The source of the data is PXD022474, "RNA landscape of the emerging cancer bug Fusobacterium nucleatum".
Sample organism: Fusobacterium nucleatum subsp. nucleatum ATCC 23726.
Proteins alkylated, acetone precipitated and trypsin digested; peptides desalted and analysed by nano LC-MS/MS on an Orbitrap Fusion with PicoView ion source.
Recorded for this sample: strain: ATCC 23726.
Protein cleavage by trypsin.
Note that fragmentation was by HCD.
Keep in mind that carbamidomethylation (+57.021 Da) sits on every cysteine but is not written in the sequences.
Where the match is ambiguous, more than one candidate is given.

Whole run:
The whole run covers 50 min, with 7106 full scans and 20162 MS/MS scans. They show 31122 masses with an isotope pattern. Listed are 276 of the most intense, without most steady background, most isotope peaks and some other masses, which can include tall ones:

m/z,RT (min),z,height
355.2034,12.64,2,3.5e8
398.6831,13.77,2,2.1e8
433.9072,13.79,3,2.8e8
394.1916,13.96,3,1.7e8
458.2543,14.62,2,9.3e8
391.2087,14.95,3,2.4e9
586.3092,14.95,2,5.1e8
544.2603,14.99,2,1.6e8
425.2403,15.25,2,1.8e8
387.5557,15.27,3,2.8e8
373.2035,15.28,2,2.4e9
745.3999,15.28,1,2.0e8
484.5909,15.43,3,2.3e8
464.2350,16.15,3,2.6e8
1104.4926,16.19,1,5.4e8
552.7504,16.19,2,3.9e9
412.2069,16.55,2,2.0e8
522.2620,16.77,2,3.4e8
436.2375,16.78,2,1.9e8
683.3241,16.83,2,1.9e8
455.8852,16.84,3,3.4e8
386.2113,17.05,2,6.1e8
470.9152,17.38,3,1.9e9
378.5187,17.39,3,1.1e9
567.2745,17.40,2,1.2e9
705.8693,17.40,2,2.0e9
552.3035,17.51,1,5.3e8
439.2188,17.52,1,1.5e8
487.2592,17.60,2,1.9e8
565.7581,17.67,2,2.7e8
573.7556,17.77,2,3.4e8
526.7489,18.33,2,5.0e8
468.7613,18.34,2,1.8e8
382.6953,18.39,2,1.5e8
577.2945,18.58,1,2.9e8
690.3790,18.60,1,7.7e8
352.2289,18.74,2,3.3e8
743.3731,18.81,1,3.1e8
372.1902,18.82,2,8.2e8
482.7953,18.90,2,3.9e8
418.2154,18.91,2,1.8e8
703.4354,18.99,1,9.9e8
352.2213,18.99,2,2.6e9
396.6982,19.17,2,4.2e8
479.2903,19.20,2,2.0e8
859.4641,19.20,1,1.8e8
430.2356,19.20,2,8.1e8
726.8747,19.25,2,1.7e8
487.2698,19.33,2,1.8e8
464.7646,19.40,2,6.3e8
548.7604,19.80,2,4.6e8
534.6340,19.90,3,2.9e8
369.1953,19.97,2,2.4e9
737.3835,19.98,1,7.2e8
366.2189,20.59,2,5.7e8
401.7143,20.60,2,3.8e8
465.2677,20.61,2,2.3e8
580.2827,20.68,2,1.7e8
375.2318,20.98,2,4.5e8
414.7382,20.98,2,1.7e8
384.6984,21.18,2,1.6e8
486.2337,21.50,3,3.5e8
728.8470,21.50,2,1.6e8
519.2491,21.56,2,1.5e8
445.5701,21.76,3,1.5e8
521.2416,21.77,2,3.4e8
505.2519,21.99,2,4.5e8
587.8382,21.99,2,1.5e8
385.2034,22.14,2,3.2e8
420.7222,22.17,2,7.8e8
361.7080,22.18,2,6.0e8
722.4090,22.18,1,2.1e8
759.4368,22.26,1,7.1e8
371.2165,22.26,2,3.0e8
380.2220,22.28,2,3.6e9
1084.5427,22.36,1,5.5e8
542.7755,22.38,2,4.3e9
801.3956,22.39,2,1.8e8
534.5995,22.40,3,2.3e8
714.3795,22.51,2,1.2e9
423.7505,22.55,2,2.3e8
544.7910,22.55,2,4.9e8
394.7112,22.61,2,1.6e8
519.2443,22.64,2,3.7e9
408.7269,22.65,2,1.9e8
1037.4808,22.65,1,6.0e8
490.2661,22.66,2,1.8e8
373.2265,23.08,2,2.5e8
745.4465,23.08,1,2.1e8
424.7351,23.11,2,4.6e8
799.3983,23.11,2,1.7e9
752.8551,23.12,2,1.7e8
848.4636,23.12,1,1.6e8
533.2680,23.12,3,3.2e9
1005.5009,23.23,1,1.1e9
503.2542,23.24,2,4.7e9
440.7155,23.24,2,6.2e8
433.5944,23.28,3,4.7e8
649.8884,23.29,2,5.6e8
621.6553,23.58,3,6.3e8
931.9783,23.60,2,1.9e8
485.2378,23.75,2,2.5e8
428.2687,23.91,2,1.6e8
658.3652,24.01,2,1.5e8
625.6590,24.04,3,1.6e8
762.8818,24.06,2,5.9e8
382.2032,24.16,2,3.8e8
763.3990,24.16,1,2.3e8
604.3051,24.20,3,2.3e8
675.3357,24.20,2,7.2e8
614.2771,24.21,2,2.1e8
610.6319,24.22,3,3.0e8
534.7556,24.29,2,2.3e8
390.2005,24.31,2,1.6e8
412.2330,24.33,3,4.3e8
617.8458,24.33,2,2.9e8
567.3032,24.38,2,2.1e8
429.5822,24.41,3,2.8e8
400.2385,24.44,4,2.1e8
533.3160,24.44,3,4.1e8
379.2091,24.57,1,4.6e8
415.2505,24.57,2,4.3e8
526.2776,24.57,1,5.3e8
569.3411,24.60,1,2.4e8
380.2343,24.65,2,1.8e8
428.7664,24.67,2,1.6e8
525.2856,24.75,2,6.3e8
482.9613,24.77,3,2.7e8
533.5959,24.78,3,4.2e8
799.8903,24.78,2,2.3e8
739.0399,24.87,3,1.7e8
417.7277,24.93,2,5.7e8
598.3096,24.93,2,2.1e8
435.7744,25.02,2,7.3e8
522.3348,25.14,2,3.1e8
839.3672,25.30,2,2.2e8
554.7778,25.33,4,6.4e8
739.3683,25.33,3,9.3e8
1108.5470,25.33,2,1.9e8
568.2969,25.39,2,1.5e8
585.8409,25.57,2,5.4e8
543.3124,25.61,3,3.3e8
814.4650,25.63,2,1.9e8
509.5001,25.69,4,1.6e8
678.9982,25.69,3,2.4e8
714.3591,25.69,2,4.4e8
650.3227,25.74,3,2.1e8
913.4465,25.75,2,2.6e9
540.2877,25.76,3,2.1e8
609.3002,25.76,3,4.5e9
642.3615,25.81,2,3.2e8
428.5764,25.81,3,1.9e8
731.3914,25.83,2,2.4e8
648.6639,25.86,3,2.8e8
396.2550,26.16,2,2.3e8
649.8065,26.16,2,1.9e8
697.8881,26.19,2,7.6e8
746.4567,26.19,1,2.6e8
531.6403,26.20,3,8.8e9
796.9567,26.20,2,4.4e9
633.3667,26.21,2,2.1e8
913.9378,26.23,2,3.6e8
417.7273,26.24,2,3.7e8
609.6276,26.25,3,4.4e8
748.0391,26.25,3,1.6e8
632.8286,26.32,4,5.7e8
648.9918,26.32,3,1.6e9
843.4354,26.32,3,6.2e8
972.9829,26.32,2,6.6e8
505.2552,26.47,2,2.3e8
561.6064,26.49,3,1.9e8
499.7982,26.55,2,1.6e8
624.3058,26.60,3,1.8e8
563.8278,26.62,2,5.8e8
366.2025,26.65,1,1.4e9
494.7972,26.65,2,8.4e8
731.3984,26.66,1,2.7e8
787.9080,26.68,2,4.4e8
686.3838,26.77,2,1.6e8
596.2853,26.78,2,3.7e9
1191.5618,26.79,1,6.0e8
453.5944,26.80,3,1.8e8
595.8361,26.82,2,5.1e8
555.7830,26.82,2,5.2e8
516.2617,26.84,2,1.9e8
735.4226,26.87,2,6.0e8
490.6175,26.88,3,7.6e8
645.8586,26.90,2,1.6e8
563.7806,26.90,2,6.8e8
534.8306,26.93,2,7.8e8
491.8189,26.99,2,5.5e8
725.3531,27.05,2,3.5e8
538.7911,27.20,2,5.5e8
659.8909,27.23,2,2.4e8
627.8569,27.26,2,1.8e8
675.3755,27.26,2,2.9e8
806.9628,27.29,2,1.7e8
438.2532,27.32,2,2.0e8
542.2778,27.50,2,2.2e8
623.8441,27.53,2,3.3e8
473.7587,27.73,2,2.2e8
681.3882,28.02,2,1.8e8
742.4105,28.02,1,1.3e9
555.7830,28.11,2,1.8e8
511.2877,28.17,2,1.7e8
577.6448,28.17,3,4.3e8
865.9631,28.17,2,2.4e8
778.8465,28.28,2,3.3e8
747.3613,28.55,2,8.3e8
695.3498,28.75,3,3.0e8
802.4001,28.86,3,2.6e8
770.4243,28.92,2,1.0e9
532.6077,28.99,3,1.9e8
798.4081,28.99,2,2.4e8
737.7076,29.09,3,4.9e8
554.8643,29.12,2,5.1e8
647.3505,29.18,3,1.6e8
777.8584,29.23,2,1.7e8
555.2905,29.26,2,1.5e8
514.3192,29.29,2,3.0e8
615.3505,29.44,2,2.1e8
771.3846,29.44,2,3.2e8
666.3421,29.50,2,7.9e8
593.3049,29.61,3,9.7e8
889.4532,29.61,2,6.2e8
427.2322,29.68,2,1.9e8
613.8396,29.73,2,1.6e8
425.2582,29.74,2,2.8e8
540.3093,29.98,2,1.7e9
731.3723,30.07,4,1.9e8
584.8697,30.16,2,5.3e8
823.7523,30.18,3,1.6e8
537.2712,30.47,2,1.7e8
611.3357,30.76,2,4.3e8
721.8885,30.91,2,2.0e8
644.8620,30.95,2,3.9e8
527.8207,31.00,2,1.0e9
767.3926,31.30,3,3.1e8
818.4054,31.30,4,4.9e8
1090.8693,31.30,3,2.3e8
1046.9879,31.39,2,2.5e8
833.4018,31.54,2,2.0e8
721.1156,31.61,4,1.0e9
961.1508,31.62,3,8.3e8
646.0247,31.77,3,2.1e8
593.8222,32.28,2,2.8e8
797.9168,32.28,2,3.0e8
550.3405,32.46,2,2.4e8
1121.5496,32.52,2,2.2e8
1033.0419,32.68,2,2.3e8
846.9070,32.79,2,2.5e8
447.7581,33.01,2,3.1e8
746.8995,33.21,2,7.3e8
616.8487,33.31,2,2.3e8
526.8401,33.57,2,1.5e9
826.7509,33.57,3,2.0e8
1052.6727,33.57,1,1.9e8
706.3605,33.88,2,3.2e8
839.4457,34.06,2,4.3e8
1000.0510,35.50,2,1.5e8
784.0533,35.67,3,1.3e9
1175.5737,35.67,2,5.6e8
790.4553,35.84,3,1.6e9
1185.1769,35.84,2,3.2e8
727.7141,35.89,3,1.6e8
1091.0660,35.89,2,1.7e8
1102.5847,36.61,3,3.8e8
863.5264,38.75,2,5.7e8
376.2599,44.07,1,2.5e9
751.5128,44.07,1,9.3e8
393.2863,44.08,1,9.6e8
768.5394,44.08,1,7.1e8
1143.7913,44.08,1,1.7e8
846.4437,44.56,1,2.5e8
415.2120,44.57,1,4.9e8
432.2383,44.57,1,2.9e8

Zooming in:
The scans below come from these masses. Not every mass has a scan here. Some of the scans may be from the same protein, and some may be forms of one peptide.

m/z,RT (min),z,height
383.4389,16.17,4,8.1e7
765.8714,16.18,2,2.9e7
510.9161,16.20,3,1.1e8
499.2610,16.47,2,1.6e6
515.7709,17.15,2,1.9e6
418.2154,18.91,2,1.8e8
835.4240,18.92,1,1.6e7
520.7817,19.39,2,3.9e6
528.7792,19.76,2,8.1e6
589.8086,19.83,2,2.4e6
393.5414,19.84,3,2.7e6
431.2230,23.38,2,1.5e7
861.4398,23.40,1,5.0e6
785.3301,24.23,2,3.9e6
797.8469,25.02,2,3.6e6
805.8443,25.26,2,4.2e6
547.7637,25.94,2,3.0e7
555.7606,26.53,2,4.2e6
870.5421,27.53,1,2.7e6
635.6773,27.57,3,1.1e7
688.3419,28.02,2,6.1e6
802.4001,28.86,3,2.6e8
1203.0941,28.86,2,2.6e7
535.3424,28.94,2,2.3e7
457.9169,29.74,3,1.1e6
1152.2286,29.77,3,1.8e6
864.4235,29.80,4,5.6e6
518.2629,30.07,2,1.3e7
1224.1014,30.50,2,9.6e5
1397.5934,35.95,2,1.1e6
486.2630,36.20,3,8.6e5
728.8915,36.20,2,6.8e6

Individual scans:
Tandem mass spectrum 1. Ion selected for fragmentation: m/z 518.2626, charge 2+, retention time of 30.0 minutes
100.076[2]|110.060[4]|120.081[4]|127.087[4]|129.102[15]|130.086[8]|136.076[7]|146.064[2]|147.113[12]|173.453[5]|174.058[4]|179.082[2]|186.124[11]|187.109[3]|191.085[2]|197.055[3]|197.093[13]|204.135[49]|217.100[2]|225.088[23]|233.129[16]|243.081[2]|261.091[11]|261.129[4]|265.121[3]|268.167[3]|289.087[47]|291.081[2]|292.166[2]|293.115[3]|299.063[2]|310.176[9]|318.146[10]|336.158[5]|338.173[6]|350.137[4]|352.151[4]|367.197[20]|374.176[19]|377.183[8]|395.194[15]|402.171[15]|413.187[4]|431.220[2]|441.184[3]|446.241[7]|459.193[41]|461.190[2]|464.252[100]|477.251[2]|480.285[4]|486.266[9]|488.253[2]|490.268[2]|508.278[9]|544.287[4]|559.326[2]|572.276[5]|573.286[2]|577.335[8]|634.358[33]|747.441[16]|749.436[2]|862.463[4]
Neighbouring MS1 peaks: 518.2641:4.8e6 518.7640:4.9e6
Ions assigned:
129.102 → y1-H2O
130.086 → y1-NH3
136.076 → Imm-Y
146.064 → a1
147.113 → y1
174.058 → b1
186.124 → y2-H2O
187.109 → y2-NH3
204.135 → y2
261.091 → a2
268.167 → int GLP
289.087 → b2
318.146 → int PYG
367.197 → y3
374.176 → a3
402.171 → b3
441.184 → b4-H2O
446.241 → y4-H2O
459.193 → b4
464.252 → y4
572.276 → b5
577.335 → y5
634.358 → y6
747.441 → y7
862.463 → y8
Proposed peptides:
1. (ac)-MDLGLPYGK (confidence 90%)

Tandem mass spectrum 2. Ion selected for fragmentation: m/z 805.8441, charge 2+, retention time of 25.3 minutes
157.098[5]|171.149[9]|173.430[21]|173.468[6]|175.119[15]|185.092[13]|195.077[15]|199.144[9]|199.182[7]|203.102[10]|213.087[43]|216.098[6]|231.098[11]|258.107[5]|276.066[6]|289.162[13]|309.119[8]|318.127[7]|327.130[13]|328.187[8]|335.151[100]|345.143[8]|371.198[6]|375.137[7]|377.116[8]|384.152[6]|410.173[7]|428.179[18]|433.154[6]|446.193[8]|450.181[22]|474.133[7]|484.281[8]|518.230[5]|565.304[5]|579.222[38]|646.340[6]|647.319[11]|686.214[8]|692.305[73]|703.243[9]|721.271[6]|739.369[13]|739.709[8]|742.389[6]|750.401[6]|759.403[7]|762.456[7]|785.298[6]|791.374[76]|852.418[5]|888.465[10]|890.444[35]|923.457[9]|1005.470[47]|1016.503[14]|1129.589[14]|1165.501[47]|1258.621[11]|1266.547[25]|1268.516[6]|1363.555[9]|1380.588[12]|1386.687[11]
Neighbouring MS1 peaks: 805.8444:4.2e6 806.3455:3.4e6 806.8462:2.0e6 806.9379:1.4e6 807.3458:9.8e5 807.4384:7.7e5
Ions assigned:
171.149 → int VV-CO
175.119 → y1
199.144 → int VV
203.102 → a2
213.087 → b2-H2O
216.098 → int NT
231.098 → b2
276.066 → int CD
318.127 → y2-NH3
327.130 → b3-H2O
335.151 → y2
345.143 → b3
375.137 → int CDV
377.116 → int TCD
428.179 → b4-H2O
433.154 → y3-NH3
446.193 → b4
450.181 → y3
579.222 → y4
692.305 → y5
703.243 → b6-H2O
791.374 → y6
890.444 → y7
1005.470 → y8
1165.501 → y9
1266.547 → y10
1363.555 → y11-NH3
1380.588 → y11
Proposed peptides:
1. (ac)-TSNTCDVVLEDCR (confidence 85%)

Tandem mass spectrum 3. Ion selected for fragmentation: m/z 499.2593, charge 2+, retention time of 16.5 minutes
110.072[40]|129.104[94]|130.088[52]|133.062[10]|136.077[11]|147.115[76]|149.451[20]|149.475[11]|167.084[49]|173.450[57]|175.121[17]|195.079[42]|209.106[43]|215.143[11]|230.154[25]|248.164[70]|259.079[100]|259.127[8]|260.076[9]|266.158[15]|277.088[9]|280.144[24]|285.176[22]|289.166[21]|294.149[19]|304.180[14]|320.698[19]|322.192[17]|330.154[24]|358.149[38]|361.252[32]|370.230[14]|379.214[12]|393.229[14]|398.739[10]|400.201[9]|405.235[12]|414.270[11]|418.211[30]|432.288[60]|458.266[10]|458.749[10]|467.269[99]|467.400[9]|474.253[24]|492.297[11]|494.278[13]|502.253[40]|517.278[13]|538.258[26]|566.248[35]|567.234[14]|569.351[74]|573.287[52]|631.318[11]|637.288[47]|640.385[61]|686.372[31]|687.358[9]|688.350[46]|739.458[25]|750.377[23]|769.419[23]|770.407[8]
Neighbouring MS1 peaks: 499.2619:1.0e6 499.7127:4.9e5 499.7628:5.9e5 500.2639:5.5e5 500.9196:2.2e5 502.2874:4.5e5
Ions assigned:
110.072 → Imm-H
129.104 → y1-H2O
130.088 → y1-NH3
147.115 → y1
195.079 → b2-CH4SO
209.106 → int AH
215.143 → int LT
230.154 → y2-H2O
248.164 → y2
259.079 → b2
280.144 → int AHA
285.176 → y5(2+)
294.149 → b3-CH4SO
320.698 → y6(2+)
322.192 → int HAL
330.154 → a3
358.149 → b3
361.252 → y3
370.230 → y7(2+)
379.214 → int VAHA
393.229 → int AHAL
414.270 → y4-H2O
432.288 → y4
467.269 → precursor-CH4SO(2+)
566.248 → b5
569.351 → y5
573.287 → b6-CH4SO
637.288 → b6
640.385 → y6
686.372 → b7-CH4SO
739.458 → y7
750.377 → b7
Proposed peptides:
1. (pyro)-QM(ox)VAHALTK (confidence 99%)

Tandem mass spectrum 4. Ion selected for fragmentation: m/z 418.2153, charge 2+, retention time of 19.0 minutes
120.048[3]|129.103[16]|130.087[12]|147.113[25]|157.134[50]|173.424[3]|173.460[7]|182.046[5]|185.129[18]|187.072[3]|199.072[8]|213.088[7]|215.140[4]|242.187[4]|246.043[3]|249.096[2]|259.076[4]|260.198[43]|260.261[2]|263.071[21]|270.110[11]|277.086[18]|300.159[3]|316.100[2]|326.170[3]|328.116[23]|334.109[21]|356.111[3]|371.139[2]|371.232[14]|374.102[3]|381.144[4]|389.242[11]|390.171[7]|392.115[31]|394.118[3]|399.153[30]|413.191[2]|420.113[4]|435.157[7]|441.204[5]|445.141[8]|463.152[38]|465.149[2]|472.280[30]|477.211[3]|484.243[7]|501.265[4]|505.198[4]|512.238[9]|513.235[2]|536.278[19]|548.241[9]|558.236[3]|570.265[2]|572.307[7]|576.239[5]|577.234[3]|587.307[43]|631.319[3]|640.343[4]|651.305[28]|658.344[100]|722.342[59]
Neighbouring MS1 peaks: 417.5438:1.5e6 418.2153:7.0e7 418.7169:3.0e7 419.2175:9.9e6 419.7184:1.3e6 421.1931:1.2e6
Ions assigned:
129.103 → y1-H2O
130.087 → y1-NH3
147.113 → y1
157.134 → a2
185.129 → b2
242.187 → y2-H2O
260.198 → y2
300.159 → b3
334.109 → int ADM(ox)
371.232 → y3-H2O
374.102 → int DM(ox)E-H2O
389.242 → y3
390.171 → int M(ox)EI
392.115 → int DM(ox)E
463.152 → int ADM(ox)E
472.280 → y4-CH4SO
505.198 → int DM(ox)EI
512.238 → b5-CH4SO
536.278 → y4
548.241 → a5
576.239 → b5
587.307 → y5-CH4SO
651.305 → y5
658.344 → y6-CH4SO
722.342 → y6
Proposed peptides:
1. IADM(ox)EIK (confidence 99%)

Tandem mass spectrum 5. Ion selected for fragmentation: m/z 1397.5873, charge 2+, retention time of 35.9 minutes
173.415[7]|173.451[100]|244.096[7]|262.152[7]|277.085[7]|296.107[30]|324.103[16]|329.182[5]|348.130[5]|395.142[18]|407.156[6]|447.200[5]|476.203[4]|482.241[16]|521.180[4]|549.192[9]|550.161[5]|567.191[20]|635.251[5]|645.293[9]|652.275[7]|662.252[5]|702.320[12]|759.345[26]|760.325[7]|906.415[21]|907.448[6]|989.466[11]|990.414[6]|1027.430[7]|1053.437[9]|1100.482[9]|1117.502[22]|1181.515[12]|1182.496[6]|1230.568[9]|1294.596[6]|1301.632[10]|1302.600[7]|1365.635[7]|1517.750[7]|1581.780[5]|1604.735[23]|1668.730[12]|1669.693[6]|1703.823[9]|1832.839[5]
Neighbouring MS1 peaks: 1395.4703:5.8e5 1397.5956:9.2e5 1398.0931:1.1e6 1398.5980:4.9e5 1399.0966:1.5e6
Ions assigned:
244.096 → int AGD
262.152 → y2
277.085 → int M(ox)E
296.107 → a2
324.103 → b2
395.142 → b3
407.156 → int YAGD
482.241 → y4
567.191 → b5
645.293 → y5
662.252 → b6-H2O
702.320 → y6
759.345 → y7
906.415 → y8
1053.437 → y9
1181.515 → y10
1294.596 → y11
1301.632 → y12-CH4SO
1365.635 → y12
1604.735 → y15-CH4SO
1668.730 → y15
Proposed peptides:
1. CYAGDIAM(ox)EVSSEAIQM(ox)FGGYGYSR (confidence 90%)

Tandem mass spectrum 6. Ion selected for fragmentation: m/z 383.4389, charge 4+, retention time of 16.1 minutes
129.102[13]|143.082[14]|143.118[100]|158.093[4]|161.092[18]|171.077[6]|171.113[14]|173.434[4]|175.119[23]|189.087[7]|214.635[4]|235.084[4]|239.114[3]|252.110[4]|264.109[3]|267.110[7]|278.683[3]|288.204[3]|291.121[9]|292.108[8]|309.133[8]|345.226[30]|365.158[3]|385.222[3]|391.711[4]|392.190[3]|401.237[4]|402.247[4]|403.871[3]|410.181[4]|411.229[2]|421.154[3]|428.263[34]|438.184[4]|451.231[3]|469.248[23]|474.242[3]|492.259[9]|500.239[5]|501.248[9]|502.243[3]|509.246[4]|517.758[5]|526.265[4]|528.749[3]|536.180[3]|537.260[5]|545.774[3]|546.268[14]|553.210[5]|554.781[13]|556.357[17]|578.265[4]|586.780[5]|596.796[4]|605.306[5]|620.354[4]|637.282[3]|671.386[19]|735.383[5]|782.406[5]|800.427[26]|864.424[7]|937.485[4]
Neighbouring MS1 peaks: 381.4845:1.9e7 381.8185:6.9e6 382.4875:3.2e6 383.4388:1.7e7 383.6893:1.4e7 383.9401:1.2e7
Ions assigned:
143.118 → a2
158.093 → y1-NH3
171.113 → b2
175.119 → y1
288.204 → y2
309.133 → int GNH
345.226 → y3
410.181 → int TGNH
428.263 → y4-CH4SO
469.248 → y8-CH4SO(2+)
492.259 → y4
501.248 → y8(2+)
554.781 → y10-CH4SO(2+)
556.357 → y5-CH4SO
578.265 → y10-NH3(2+)
586.780 → y10(2+)
620.354 → y5
671.386 → y6-CH4SO
735.383 → y6
800.427 → y7-CH4SO
864.424 → y7
937.485 → y8-CH4SO
Proposed peptides:
1. GLSTGNHEDKM(ox)GIR (confidence 99%)

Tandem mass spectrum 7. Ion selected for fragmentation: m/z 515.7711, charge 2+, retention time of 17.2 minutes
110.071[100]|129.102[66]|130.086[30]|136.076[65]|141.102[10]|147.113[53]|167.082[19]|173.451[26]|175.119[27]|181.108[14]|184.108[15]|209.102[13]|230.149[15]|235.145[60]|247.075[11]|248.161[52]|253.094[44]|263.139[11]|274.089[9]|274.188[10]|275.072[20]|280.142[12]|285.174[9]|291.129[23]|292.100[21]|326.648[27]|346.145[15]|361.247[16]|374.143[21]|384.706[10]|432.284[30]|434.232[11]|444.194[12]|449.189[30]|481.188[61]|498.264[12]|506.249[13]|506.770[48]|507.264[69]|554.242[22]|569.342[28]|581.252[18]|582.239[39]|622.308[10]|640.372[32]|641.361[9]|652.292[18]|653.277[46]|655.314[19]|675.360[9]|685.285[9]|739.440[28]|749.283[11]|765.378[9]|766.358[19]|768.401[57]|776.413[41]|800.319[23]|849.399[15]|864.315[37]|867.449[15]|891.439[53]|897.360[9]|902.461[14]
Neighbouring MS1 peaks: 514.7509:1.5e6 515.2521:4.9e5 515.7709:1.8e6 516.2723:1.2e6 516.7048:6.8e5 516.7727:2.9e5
Relative to scan 3, the neutral mass is about 33.02 Da heavier. The peaks in common include that scan's y1, y2, y3, y4, y5, y5(2+) and y6. Shifted by that mass: scan 3's b2 to 292.100.
Ions assigned:
110.071 → Imm-H
129.102 → y1-H2O
130.086 → y1-NH3
147.113 → y1
181.108 → int AH-CO
209.102 → int AH
230.149 → y2-H2O
248.161 → y2
274.089 → b2-H2O
275.072 → b2-NH3
280.142 → int AHA
285.174 → y5(2+)
291.129 → b5-H2O(2+)
292.100 → b2
326.648 → b6-H2O(2+)
361.247 → y3
374.143 → b3-NH3
432.284 → y4
444.194 → b4-H2O
506.770 → precursor-H2O(2+)
507.264 → precursor-NH3(2+)
569.342 → y5
581.252 → b5-H2O
582.239 → b5-NH3
640.372 → y6
652.292 → b6-H2O
653.277 → b6-NH3
739.440 → y7
765.378 → b7-H2O
766.358 → b7-NH3
902.461 → y8
Proposed peptides:
1. QM(diox)VAHALTK (confidence 90%)

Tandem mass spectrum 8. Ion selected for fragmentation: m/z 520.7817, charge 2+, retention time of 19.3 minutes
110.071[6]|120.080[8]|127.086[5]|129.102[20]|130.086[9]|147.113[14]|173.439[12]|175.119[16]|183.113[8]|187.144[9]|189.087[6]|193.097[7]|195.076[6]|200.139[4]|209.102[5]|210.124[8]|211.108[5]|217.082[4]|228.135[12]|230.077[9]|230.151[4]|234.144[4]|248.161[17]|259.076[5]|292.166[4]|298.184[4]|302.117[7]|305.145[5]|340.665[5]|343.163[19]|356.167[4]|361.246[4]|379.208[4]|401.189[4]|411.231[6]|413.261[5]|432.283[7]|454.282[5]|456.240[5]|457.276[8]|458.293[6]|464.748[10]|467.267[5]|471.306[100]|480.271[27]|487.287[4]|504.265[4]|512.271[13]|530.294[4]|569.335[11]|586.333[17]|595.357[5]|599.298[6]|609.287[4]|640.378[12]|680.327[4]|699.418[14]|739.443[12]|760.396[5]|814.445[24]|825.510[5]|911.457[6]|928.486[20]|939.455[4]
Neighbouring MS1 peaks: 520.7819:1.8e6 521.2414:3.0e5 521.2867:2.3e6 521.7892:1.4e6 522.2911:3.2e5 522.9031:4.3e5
Against scan 3, the neutral mass is about 43.04 Da heavier. Recurring here: scan 3's y1, y2, y3, y4, y6 and y7. Shifted by that mass: that scan's b2 to 302.117, b3 to 401.189, b5 to 609.287, b6 to 680.327.
Ions assigned:
110.071 → Imm-H
127.086 → a1
129.102 → y1-H2O
130.086 → y1-NH3
147.113 → y1
230.151 → y2-H2O
248.161 → y2
302.117 → b2
305.145 → b5(2+)
340.665 → b6(2+)
361.246 → y3
379.208 → int VAHA
401.189 → b3
432.283 → y4
512.271 → precursor-NH3(2+)
569.335 → y5
609.287 → b5
640.378 → y6
680.327 → b6
739.443 → y7
Proposed peptides:
1. (+26)-QM(ox)VAHALTK (confidence 90%)

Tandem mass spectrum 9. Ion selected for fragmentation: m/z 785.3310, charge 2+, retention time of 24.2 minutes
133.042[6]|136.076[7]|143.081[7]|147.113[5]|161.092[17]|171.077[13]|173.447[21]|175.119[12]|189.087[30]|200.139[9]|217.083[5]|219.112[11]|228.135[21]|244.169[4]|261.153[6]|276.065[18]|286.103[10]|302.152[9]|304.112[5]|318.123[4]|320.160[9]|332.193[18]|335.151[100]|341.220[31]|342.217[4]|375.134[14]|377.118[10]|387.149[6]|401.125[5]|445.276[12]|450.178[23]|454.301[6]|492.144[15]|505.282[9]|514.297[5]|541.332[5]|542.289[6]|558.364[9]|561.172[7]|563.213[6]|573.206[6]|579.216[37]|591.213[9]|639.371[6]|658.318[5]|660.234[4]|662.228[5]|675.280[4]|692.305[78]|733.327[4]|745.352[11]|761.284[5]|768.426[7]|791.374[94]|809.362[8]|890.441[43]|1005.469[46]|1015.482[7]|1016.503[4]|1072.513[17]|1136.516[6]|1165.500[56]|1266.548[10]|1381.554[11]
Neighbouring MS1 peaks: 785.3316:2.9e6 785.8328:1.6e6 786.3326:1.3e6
Against scan 2, this peptide measures about 41.03 Da lighter. Recurring here: that scan's y3, y4, y5, y6, y7, y8, y9 and y10. Moved by the same mass: that scan's b3 to 304.112.
Ions assigned:
133.042 → Imm-C(cam)
161.092 → a2
171.077 → b2-H2O
175.119 → y1
189.087 → b2
217.083 → int N(deam)T
276.065 → int CD
286.103 → b3-H2O
304.112 → b3
318.123 → y2-NH3
335.151 → y2
375.134 → int CDV
387.149 → b4-H2O
450.178 → y3
492.144 → int N(deam)TCD
579.216 → y4
675.280 → y5-NH3
692.305 → y5
761.284 → b7-H2O
791.374 → y6
890.441 → y7
1005.469 → y8
1165.500 → y9
1266.548 → y10
Proposed peptides:
1. TSN(deam)TCDVVLEDCR (confidence 99%)

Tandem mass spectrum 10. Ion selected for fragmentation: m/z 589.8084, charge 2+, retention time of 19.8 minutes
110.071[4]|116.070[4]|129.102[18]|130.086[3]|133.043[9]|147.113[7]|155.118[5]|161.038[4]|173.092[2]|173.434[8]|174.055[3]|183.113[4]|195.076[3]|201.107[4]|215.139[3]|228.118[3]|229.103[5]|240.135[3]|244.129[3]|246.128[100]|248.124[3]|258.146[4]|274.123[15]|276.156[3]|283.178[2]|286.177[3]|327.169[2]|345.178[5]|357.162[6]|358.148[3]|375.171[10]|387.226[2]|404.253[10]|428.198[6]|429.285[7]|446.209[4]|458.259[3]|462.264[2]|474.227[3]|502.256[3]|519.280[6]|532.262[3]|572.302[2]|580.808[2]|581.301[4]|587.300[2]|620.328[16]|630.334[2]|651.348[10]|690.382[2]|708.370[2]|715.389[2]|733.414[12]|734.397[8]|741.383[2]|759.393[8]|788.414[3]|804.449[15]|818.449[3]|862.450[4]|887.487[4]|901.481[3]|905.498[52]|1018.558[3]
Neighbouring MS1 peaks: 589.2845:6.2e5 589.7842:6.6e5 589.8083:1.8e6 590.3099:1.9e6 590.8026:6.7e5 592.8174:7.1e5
Ions assigned:
129.102 → y1-H2O
130.086 → y1-NH3
133.043 → a1
147.113 → y1
173.092 → int TA
215.139 → int IT
244.129 → int DK
246.128 → a2
258.146 → y2-H2O
274.123 → b2
276.156 → y2
286.177 → int ITA
327.169 → int TDK-H2O
345.178 → int TDK
357.162 → b3-H2O
375.171 → b3
387.226 → y3-NH3
404.253 → y3
428.198 → b4-H2O
446.209 → b4
502.256 → y4-NH3
519.280 → y4
580.808 → precursor-H2O(2+)
581.301 → precursor-NH3(2+)
620.328 → y5
733.414 → y6
804.449 → y7
887.487 → y8-H2O
905.498 → y8
Proposed peptides:
1. CITAITDKEK (confidence 99%)

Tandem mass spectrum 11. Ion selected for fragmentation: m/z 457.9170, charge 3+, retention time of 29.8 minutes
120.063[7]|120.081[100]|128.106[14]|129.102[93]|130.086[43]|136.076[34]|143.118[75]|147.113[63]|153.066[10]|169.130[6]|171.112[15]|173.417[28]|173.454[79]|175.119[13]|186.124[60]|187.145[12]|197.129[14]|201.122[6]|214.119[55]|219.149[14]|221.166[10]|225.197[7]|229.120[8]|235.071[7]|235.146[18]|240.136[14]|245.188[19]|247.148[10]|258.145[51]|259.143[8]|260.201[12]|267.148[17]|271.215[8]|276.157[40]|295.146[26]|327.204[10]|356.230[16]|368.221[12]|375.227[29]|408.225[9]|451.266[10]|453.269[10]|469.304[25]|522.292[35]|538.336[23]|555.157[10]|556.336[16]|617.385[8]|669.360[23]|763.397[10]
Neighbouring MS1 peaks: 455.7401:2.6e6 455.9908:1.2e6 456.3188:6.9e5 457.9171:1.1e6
Ions assigned:
120.081 → Imm-F
129.102 → y1-H2O
130.086 → y1-NH3
143.118 → a2
147.113 → y1
171.112 → b2
186.124 → int KG
201.122 → int IS
229.120 → int VE
258.145 → y2-H2O
267.148 → int FF-CO
271.215 → a3
276.157 → y2
295.146 → int FF
356.230 → b4
375.227 → y3
469.304 → b5
522.292 → y4
538.336 → b6-H2O
556.336 → b6
669.360 → y5
Proposed peptides:
1. GLKGISM(ox)FFVEK (confidence 99%)

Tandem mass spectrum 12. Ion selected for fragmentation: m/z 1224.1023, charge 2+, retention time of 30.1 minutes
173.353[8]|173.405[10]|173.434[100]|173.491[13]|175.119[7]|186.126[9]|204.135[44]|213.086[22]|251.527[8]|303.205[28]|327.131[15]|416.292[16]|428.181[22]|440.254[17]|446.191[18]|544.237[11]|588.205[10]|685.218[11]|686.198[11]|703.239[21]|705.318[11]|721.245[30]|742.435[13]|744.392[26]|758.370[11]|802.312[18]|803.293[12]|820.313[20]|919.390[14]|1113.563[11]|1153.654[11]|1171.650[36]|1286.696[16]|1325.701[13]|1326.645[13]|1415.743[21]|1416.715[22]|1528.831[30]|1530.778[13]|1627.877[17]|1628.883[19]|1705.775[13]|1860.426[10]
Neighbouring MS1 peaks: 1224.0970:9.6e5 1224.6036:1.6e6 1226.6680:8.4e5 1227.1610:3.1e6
Against scan 2, the neutral mass is about 836.52 Da heavier. Shared peaks include scan 2's b4. Shifted by that mass: that scan's y2 to 1171.650 (y11 here), y3 to 1286.696 (y12 here), y4 to 1415.743 (y13 here), y5 to 1528.831 (y14 here), y6 to 1627.877 (y15 here).
Ions assigned:
186.126 → y2-H2O
204.135 → y2
213.086 → b2-H2O
303.205 → y3
327.131 → b3-H2O
416.292 → y4
428.181 → b4-H2O
440.254 → int PASAL
446.191 → b4
588.205 → b5-H2O
703.239 → b6-H2O
721.245 → b6
742.435 → y8
802.312 → b7-H2O
803.293 → b7-NH3
820.313 → b7
919.390 → b8
1153.654 → y11-H2O
1171.650 → y11
1286.696 → y12
1415.743 → y13
1528.831 → y14
1627.877 → y15
1628.883 → y15 M+1
1705.775 → b14
Proposed peptides:
1. (ac)-TSNTCDVVLEDCRIPASALVGK (confidence 80%)

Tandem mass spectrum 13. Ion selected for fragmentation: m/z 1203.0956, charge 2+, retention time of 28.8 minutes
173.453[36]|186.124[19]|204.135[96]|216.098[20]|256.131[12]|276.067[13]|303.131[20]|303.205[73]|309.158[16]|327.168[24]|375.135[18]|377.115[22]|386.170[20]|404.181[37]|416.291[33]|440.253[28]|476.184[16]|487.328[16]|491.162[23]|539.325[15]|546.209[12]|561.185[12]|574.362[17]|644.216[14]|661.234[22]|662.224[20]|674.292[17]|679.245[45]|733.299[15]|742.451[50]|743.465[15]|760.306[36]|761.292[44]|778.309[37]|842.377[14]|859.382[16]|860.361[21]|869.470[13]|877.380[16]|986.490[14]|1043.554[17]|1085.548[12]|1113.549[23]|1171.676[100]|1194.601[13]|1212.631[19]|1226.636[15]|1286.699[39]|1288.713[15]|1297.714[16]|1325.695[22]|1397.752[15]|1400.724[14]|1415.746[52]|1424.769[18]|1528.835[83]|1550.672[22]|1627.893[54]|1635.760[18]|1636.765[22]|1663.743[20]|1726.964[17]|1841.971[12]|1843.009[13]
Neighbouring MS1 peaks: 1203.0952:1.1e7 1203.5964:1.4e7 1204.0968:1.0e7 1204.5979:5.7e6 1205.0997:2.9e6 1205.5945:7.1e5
Ions assigned:
186.124 → y2-H2O
204.135 → y2
216.098 → int NT
256.131 → int PAS
276.067 → int CD
303.131 → b3
303.205 → y3
327.168 → int PASA
375.135 → int CDV
377.115 → int TCD
386.170 → b4-H2O
404.181 → b4
416.291 → y4
440.253 → int PASAL
476.184 → int TCDV
487.328 → y5
491.162 → int NTCD
539.325 → int PASALV
546.209 → b5-H2O
574.362 → y6
661.234 → b6-H2O
679.245 → b6
742.451 → y8
760.306 → b7-H2O
761.292 → b7-NH3
778.309 → b7
860.361 → b8-NH3
877.380 → b8
1171.676 → y11
1194.601 → precursor-NH3(2+)
1286.699 → y12
1415.746 → y13
1528.835 → y14
1550.672 → b13
1627.893 → y15
1635.760 → a14
1636.765 → a14 M+1
1663.743 → b14
1726.964 → y16
Proposed peptides:
1. TSNTCDVVLEDCRIPASALVGK (confidence 99%)

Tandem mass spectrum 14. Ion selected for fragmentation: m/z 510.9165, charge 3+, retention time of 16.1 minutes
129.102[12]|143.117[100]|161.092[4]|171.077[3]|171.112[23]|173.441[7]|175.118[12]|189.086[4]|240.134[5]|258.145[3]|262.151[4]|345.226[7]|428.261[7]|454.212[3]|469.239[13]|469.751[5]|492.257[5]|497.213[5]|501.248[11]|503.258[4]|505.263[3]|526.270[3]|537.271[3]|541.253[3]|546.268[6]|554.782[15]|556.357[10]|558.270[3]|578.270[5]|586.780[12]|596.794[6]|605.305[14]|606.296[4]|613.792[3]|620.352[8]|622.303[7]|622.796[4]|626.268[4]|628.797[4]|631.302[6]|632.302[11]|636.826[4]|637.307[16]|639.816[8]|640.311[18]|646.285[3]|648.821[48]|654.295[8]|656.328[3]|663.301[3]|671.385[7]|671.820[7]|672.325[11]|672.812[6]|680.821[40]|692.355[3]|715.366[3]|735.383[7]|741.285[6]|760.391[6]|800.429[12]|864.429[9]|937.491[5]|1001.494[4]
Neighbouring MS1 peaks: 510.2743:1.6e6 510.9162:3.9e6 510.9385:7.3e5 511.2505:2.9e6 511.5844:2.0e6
The same neutral mass as scan 6, in a different charge state and at about the same time. The peaks in common include that scan's y1, y3, y4, y5, y6, y7, y8(2+) and y10(2+).
Ions assigned:
143.117 → a2
161.092 → int ST-CO
171.077 → int ST-H2O
171.112 → b2
175.118 → y1
189.086 → int ST
240.134 → b3-H2O
258.145 → b3
345.226 → y3
428.261 → y4-CH4SO
454.212 → y12(3+)
492.257 → y4
501.248 → y8(2+)
526.270 → y9-CH4SO(2+)
554.782 → y10-CH4SO(2+)
556.357 → y5-CH4SO
558.270 → y9(2+)
578.270 → y10-NH3(2+)
586.780 → y10(2+)
605.305 → y11-CH4SO(2+)
620.352 → y5
628.797 → y11-NH3(2+)
637.307 → y11(2+)
648.821 → y12-CH4SO(2+)
671.385 → y6-CH4SO
671.820 → y12-H2O(2+)
672.325 → y12-H2O(2+) M+1
680.821 → y12(2+)
735.383 → y6
800.429 → y7-CH4SO
864.429 → y7
937.491 → y8-CH4SO
1001.494 → y8
Proposed peptides:
1. GLSTGNHEDKM(ox)GIR (confidence 99%)

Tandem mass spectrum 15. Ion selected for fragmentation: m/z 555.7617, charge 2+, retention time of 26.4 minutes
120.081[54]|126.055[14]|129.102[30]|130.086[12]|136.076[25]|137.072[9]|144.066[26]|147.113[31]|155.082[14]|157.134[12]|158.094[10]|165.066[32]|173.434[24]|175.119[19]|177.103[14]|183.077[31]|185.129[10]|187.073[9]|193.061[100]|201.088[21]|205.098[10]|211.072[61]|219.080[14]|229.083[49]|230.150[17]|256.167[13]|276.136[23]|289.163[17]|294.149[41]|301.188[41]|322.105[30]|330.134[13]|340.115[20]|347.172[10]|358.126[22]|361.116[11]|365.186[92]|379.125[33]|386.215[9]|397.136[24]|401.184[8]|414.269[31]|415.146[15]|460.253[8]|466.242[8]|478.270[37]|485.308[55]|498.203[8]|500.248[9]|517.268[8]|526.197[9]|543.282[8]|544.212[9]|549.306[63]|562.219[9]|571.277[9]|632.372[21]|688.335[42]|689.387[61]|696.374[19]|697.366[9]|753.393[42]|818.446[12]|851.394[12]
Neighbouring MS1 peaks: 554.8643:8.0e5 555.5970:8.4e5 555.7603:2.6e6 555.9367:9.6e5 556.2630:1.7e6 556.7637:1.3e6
Ions assigned:
120.081 → Imm-F
129.102 → y1-H2O
130.086 → y1-NH3
144.066 → a1
147.113 → y1
157.134 → int AI-CO
177.103 → int GF-CO
185.129 → int AI
187.073 → int GE
201.088 → a2
205.098 → int GF
211.072 → b2-H2O
219.080 → int AM(ox)
229.083 → b2
230.150 → y2-CH4SO
256.167 → int AIA
276.136 → y2-H2O
294.149 → y2
301.188 → y3-CH4SO
330.134 → a3
340.115 → b3-H2O
358.126 → b3
365.186 → y3
397.136 → b4-H2O
414.269 → y4-CH4SO
415.146 → b4
478.270 → y4
485.308 → y5-CH4SO
549.306 → y5
562.219 → b5
696.374 → y6
753.393 → y7
818.446 → y8-CH4SO
Proposed peptides:
1. (ac)-EGEGFAIAM(ox)K (confidence 75%)

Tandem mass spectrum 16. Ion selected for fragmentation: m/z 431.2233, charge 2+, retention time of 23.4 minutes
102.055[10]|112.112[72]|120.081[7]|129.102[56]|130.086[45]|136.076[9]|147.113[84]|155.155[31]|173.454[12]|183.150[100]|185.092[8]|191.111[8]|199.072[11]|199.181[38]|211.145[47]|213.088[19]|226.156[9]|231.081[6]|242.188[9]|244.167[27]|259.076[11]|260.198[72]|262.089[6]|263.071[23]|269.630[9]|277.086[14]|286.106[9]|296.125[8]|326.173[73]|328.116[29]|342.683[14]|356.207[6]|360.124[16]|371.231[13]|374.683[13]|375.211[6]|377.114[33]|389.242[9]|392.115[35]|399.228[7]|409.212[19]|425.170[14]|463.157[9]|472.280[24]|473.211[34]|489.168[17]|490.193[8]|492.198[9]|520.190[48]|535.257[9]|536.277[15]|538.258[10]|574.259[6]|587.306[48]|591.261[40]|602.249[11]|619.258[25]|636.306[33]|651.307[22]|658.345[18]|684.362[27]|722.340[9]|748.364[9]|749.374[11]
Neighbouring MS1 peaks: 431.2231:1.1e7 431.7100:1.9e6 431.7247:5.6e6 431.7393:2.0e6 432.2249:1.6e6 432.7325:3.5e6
Compared with scan 4, the neutral mass is about 26.02 Da heavier. The peaks in common include that scan's y1, y2, y3, y4, y5 and y6. Shifted by that mass: that scan's b2 to 211.145, b3 to 326.173, b5 to 602.249.
Ions assigned:
102.055 → Imm-E
112.112 → a1
129.102 → y1-H2O
130.086 → y1-NH3
147.113 → y1
183.150 → a2
211.145 → b2
242.188 → y2-H2O
259.076 → int M(ox)E-H2O
260.198 → y2
263.071 → int DM(ox)
277.086 → int M(ox)E
326.173 → b3
371.231 → y3-H2O
389.242 → y3
392.115 → int DM(ox)E
399.228 → precursor-CH4SO(2+)
409.212 → b4-CH4SO
472.280 → y4-CH4SO
473.211 → b4
536.277 → y4
574.259 → a5
587.306 → y5-CH4SO
602.249 → b5
651.307 → y5
658.345 → y6-CH4SO
722.340 → y6
Proposed peptides:
1. (+26)-IADM(ox)EIK (confidence 90%)

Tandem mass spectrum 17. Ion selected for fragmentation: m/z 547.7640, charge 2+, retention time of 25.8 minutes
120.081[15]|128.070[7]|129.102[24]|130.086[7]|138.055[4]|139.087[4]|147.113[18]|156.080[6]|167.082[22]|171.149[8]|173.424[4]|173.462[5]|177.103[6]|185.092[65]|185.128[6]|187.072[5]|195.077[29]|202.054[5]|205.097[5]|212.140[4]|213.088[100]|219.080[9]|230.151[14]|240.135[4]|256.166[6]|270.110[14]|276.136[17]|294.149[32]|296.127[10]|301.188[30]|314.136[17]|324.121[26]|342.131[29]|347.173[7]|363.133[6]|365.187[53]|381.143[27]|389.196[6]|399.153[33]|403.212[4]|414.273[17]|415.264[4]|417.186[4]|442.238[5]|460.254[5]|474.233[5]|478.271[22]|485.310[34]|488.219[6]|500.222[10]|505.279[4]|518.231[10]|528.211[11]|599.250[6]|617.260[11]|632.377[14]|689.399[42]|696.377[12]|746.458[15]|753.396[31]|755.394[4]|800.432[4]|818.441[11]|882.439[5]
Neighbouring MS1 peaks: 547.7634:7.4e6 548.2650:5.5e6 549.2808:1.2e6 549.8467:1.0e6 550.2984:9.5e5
Ions assigned:
120.081 → Imm-F
128.070 → a1
129.102 → y1-H2O
130.086 → y1-NH3
147.113 → y1
177.103 → int GF-CO
185.092 → a2
185.128 → int AI
187.072 → int GE
195.077 → b2-H2O
205.097 → int GF
213.088 → b2
219.080 → int AM(ox)
230.151 → y2-CH4SO
256.166 → int AIA
276.136 → y2-H2O
294.149 → y2
301.188 → y3-CH4SO
314.136 → a3
324.121 → b3-H2O
342.131 → b3
347.173 → y3-H2O
365.187 → y3
381.143 → b4-H2O
399.153 → b4
414.273 → y4-CH4SO
478.271 → y4
485.310 → y5-CH4SO
528.211 → b5-H2O
599.250 → b6-H2O
617.260 → b6
632.377 → y6-CH4SO
689.399 → y7-CH4SO
696.377 → y6
753.396 → y7
818.441 → y8-CH4SO
882.439 → y8
Proposed peptides:
1. (+26)-EGEGFAIAM(ox)K (confidence 80%)

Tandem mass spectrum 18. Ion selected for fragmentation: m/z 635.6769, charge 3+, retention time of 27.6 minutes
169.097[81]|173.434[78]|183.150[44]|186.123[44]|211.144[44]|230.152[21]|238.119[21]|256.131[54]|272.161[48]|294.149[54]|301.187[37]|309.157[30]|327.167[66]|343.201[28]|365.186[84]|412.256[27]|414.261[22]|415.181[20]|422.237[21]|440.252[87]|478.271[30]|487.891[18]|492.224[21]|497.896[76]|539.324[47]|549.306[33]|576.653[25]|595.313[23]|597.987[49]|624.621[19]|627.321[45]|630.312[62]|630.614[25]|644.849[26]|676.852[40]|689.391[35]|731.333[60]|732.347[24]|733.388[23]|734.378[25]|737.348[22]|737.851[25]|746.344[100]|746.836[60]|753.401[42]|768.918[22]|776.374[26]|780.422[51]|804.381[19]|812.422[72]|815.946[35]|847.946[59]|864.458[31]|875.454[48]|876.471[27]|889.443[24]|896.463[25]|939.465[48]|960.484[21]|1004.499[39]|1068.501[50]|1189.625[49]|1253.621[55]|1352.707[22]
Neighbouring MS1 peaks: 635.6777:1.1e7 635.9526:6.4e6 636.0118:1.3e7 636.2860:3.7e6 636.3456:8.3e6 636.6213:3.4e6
Ions assigned:
183.150 → a2
211.144 → b2
230.152 → y2-CH4SO
238.119 → int PAS-H2O
256.131 → int PAS
272.161 → int SAL
294.149 → y2
301.187 → y3-CH4SO
327.167 → int PASA
343.201 → int ASAL
365.186 → y3
412.256 → a5
422.237 → b5-H2O
440.252 → b5
478.271 → y4
539.324 → int PASALV
549.306 → y5
595.313 → y12-CH4SO(2+)
597.987 → y18(3+)
627.321 → y12(2+)
644.849 → y13-CH4SO(2+)
676.852 → y13(2+)
733.388 → y14(2+)
753.401 → y7
768.918 → y15(2+)
780.422 → y16-CH4SO(2+)
812.422 → y16(2+)
815.946 → y17-CH4SO(2+)
847.946 → y17(2+)
896.463 → y18(2+)
939.465 → y9
1068.501 → y10
1189.625 → y12-CH4SO
1253.621 → y12
1352.707 → y13
Proposed peptides:
1. IPASALVGKEGEGFAIAM(ox)K (confidence 99%)

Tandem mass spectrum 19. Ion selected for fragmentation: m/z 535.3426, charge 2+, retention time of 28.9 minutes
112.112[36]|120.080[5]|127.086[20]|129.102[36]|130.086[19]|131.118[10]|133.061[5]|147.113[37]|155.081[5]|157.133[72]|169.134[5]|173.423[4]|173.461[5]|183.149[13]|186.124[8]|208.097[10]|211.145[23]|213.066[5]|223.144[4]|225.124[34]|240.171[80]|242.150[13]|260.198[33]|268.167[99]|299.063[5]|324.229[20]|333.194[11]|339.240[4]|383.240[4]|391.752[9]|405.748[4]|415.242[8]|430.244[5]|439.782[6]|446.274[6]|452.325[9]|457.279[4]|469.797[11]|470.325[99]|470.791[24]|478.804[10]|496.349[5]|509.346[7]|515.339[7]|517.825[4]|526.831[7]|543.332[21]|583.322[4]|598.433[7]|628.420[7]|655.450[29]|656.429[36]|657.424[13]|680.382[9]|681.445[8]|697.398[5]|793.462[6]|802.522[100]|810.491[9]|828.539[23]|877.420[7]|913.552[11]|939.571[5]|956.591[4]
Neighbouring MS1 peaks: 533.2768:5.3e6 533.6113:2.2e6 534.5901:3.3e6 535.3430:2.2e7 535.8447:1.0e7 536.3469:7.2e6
Ions assigned: no assignments
Proposed peptides: unknown

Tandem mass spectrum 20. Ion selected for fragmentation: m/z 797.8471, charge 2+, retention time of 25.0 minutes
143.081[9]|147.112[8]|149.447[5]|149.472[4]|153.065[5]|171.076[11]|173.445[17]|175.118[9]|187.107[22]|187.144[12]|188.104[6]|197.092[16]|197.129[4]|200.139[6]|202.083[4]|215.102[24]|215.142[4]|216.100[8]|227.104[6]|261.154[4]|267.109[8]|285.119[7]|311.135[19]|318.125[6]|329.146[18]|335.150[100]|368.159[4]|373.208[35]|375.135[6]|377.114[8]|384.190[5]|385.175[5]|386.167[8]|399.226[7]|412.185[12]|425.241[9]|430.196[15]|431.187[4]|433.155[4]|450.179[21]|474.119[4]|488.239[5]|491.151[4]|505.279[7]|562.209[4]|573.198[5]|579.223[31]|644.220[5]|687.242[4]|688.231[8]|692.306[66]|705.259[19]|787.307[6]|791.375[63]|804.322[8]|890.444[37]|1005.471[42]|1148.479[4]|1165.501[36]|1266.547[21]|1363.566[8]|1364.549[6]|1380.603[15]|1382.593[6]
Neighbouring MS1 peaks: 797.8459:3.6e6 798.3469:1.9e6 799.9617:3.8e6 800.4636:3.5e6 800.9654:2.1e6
Against scan 2, the neutral mass is about 15.99 Da lighter. Recurring here: scan 2's y4, y5, y6, y7, y8, y9, y10 and y11. Moved by the same mass: scan 2's b2 to 215.102, b3 to 329.146, b4 to 430.196.
Ions assigned:
175.118 → y1
187.107 → a2
188.104 → int NT-CO
197.092 → b2-H2O
202.083 → int SN
215.102 → b2
216.100 → int NT
311.135 → b3-H2O
318.125 → y2-NH3
329.146 → b3
335.150 → y2
375.135 → int CDV
377.114 → int TCD
412.185 → b4-H2O
430.196 → b4
433.155 → y3-NH3
450.179 → y3
573.198 → b5-NH3
579.223 → y4
687.242 → b6-H2O
688.231 → b6-NH3
692.306 → y5
705.259 → b6
791.375 → y6
804.322 → b7
890.444 → y7
1005.471 → y8
1148.479 → y9-NH3
1165.501 → y9
1266.547 → y10
1363.566 → y11-NH3
1380.603 → y11
Proposed peptides:
1. (+26)-TSNTCDVVLEDCR (confidence 85%)

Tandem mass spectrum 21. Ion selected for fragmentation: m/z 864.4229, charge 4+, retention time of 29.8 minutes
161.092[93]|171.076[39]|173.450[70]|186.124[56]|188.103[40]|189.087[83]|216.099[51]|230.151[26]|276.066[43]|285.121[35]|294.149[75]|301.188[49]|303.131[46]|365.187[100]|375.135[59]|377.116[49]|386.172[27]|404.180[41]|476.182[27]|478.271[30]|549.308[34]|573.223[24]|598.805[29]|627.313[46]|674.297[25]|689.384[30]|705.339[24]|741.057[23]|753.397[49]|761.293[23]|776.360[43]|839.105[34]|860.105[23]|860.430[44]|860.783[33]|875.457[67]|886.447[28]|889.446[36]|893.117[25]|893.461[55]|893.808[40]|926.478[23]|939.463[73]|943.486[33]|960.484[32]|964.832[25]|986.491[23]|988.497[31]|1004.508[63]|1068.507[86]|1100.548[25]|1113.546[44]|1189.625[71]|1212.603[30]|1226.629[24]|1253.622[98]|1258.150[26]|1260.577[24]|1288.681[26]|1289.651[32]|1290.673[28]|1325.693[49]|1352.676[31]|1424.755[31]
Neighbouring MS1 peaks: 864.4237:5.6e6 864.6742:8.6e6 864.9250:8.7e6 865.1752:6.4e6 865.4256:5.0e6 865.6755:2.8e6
Relative to scan 18, the neutral mass is about 1549.65 Da heavier. Shared peaks include scan 18's y3, y4, y5, y7, y9, y10, y12 and y12(2+).
Ions assigned:
161.092 → a2
171.076 → b2-H2O
186.124 → int GK
188.103 → int NT-CO
189.087 → b2
216.099 → int NT
230.151 → y2-CH4SO
276.066 → int CD
285.121 → b3-H2O
294.149 → y2
301.188 → y3-CH4SO
303.131 → b3
365.187 → y3
375.135 → int CDV
377.116 → int TCD
386.172 → b4-H2O
404.180 → b4
476.182 → int TCDV
478.271 → y4
549.308 → y5
598.805 → y11(2+)
627.313 → y12(2+)
741.057 → y21(3+)
753.397 → y7
860.105 → y24(3+)
939.463 → y9
1004.508 → y10-CH4SO
1068.507 → y10
1189.625 → y12-CH4SO
1253.622 → y12
1289.651 → y24(2+)
1352.676 → y13
Proposed peptides:
1. TSNTCDVVLEDCRIPASALVGKEGEGFAIAM(ox)K (confidence 99%)

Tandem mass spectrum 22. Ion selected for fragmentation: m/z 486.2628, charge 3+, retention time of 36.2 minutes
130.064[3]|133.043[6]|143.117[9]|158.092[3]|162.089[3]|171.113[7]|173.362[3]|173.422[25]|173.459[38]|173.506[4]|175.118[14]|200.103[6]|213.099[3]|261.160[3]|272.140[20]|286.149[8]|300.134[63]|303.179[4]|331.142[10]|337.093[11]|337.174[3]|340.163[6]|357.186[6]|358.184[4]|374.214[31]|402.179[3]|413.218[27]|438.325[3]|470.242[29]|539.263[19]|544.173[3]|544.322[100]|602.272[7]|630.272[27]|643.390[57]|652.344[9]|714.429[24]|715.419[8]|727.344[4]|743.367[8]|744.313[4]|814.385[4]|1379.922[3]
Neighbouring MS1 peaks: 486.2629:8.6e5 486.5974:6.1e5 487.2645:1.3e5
Ions assigned:
133.043 → Imm-C(cam)
143.117 → int IG-CO
158.092 → y1-NH3
171.113 → int IG
175.118 → y1
200.103 → int AQ
272.140 → a2
286.149 → y2-NH3
300.134 → b2
303.179 → y2
331.142 → int IGC
357.186 → y3-NH3
374.214 → y3
402.179 → int GCIA
413.218 → b3
470.242 → b4
544.322 → y5
602.272 → a5
630.272 → b5
643.390 → y6
714.429 → y7
743.367 → b6
814.385 → b7
Proposed peptides:
1. (+26)-SWIGCIAVGIAQR (confidence 90%)

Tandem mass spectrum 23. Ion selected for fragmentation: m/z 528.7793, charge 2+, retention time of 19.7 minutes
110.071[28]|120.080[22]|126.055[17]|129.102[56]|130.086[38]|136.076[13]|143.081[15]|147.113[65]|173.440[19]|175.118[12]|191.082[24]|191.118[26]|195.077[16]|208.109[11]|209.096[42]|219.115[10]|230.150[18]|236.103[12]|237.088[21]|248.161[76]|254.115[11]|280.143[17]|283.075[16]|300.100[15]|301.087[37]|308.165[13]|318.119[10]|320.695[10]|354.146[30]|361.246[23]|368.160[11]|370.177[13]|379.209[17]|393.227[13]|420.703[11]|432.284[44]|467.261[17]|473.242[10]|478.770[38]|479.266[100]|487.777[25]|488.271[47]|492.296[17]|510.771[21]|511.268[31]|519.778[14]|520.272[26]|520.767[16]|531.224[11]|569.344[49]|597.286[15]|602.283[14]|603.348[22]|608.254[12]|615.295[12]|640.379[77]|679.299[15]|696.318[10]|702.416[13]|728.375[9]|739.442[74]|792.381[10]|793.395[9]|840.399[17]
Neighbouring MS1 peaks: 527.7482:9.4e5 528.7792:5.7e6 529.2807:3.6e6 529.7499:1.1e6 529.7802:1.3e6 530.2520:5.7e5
Against scan 8, this peptide measures about 16.00 Da heavier. Recurring here: that scan's y1, y2, y3, y4, y5, y6 and y7. Shifted by that mass: that scan's b6 to 696.318.
Ions assigned:
110.071 → Imm-H
129.102 → y1-H2O
130.086 → y1-NH3
143.081 → a1
147.113 → y1
230.150 → y2-H2O
248.161 → y2
254.115 → b2-CH4SO
280.143 → int AHA
300.100 → b2-H2O
301.087 → b2-NH3
320.695 → y6(2+)
361.246 → y3
379.209 → int VAHA
393.227 → int AHAL
432.284 → y4
519.778 → precursor-H2O(2+)
520.272 → precursor-NH3(2+)
569.344 → y5
608.254 → b5-NH3
640.379 → y6
679.299 → b6-NH3
696.318 → b6
739.442 → y7
792.381 → b7-NH3
Proposed peptides:
1. (ac)-QM(ox)VAHALTK (confidence 75%)

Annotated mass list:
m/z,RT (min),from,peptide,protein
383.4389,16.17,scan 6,GLSTGNHEDKM(ox)GIR,acdA
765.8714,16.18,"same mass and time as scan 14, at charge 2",GLSTGNHEDKM(ox)GIR,acdA
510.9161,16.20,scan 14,GLSTGNHEDKM(ox)GIR,acdA
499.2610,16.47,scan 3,(pyro)-QM(ox)VAHALTK,acdA
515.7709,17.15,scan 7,QM(diox)VAHALTK,acdA
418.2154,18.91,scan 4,IADM(ox)EIK,acdA
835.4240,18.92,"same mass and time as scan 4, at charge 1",IADM(ox)EIK,acdA
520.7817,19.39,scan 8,(+26)-QM(ox)VAHALTK,acdA
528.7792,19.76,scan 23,(ac)-QM(ox)VAHALTK (uncertain),"acdA, if the peptide is right"
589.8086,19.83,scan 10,CITAITDKEK,acdA
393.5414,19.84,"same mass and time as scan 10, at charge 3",CITAITDKEK,acdA
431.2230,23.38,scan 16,(+26)-IADM(ox)EIK,acdA
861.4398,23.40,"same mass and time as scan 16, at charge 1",(+26)-IADM(ox)EIK,acdA
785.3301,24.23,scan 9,TSN(deam)TCDVVLEDCR,acdA
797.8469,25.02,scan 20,(+26)-TSNTCDVVLEDCR,acdA
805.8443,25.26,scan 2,(ac)-TSNTCDVVLEDCR,acdA
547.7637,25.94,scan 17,(+26)-EGEGFAIAM(ox)K (uncertain),"acdA, if the peptide is right"
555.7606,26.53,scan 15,(ac)-EGEGFAIAM(ox)K (uncertain),"acdA, if the peptide is right"
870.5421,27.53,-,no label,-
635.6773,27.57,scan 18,IPASALVGKEGEGFAIAM(ox)K,acdA
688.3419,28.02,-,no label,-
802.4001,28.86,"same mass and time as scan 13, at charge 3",TSNTCDVVLEDCRIPASALVGK,acdA
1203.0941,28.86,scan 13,TSNTCDVVLEDCRIPASALVGK,acdA
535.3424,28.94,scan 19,no label,-
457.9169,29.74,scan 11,GLKGISM(ox)FFVEK,acdA
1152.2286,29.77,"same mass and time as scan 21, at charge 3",TSNTCDVVLEDCRIPASALVGKEGEGFAIAM(ox)K,acdA
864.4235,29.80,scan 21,TSNTCDVVLEDCRIPASALVGKEGEGFAIAM(ox)K,acdA
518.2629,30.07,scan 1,(ac)-MDLGLPYGK,acdA
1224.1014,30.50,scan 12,(ac)-TSNTCDVVLEDCRIPASALVGK (uncertain),"acdA, if the peptide is right"
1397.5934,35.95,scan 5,CYAGDIAM(ox)EVSSEAIQM(ox)FGGYGYSR,acdA
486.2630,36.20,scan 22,(+26)-SWIGCIAVGIAQR,acdA
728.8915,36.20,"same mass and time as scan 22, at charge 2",(+26)-SWIGCIAVGIAQR,acdA

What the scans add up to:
- Scans 1, 2, 3, 4, 5, 6, 7, 8, 9, 10, 11, 13, 14, 16, 18, 20, 21 and 22: 12 peptides of Acyl-CoA dehydrogenase, C-terminal domain protein (acdA, D5REL3). These scans cover residues 165-186, 190-235, 242-254, 283-289, 295-312 and 319-343 of its 378 residues. Scans 12, 15, 17 and 23 may belong here too.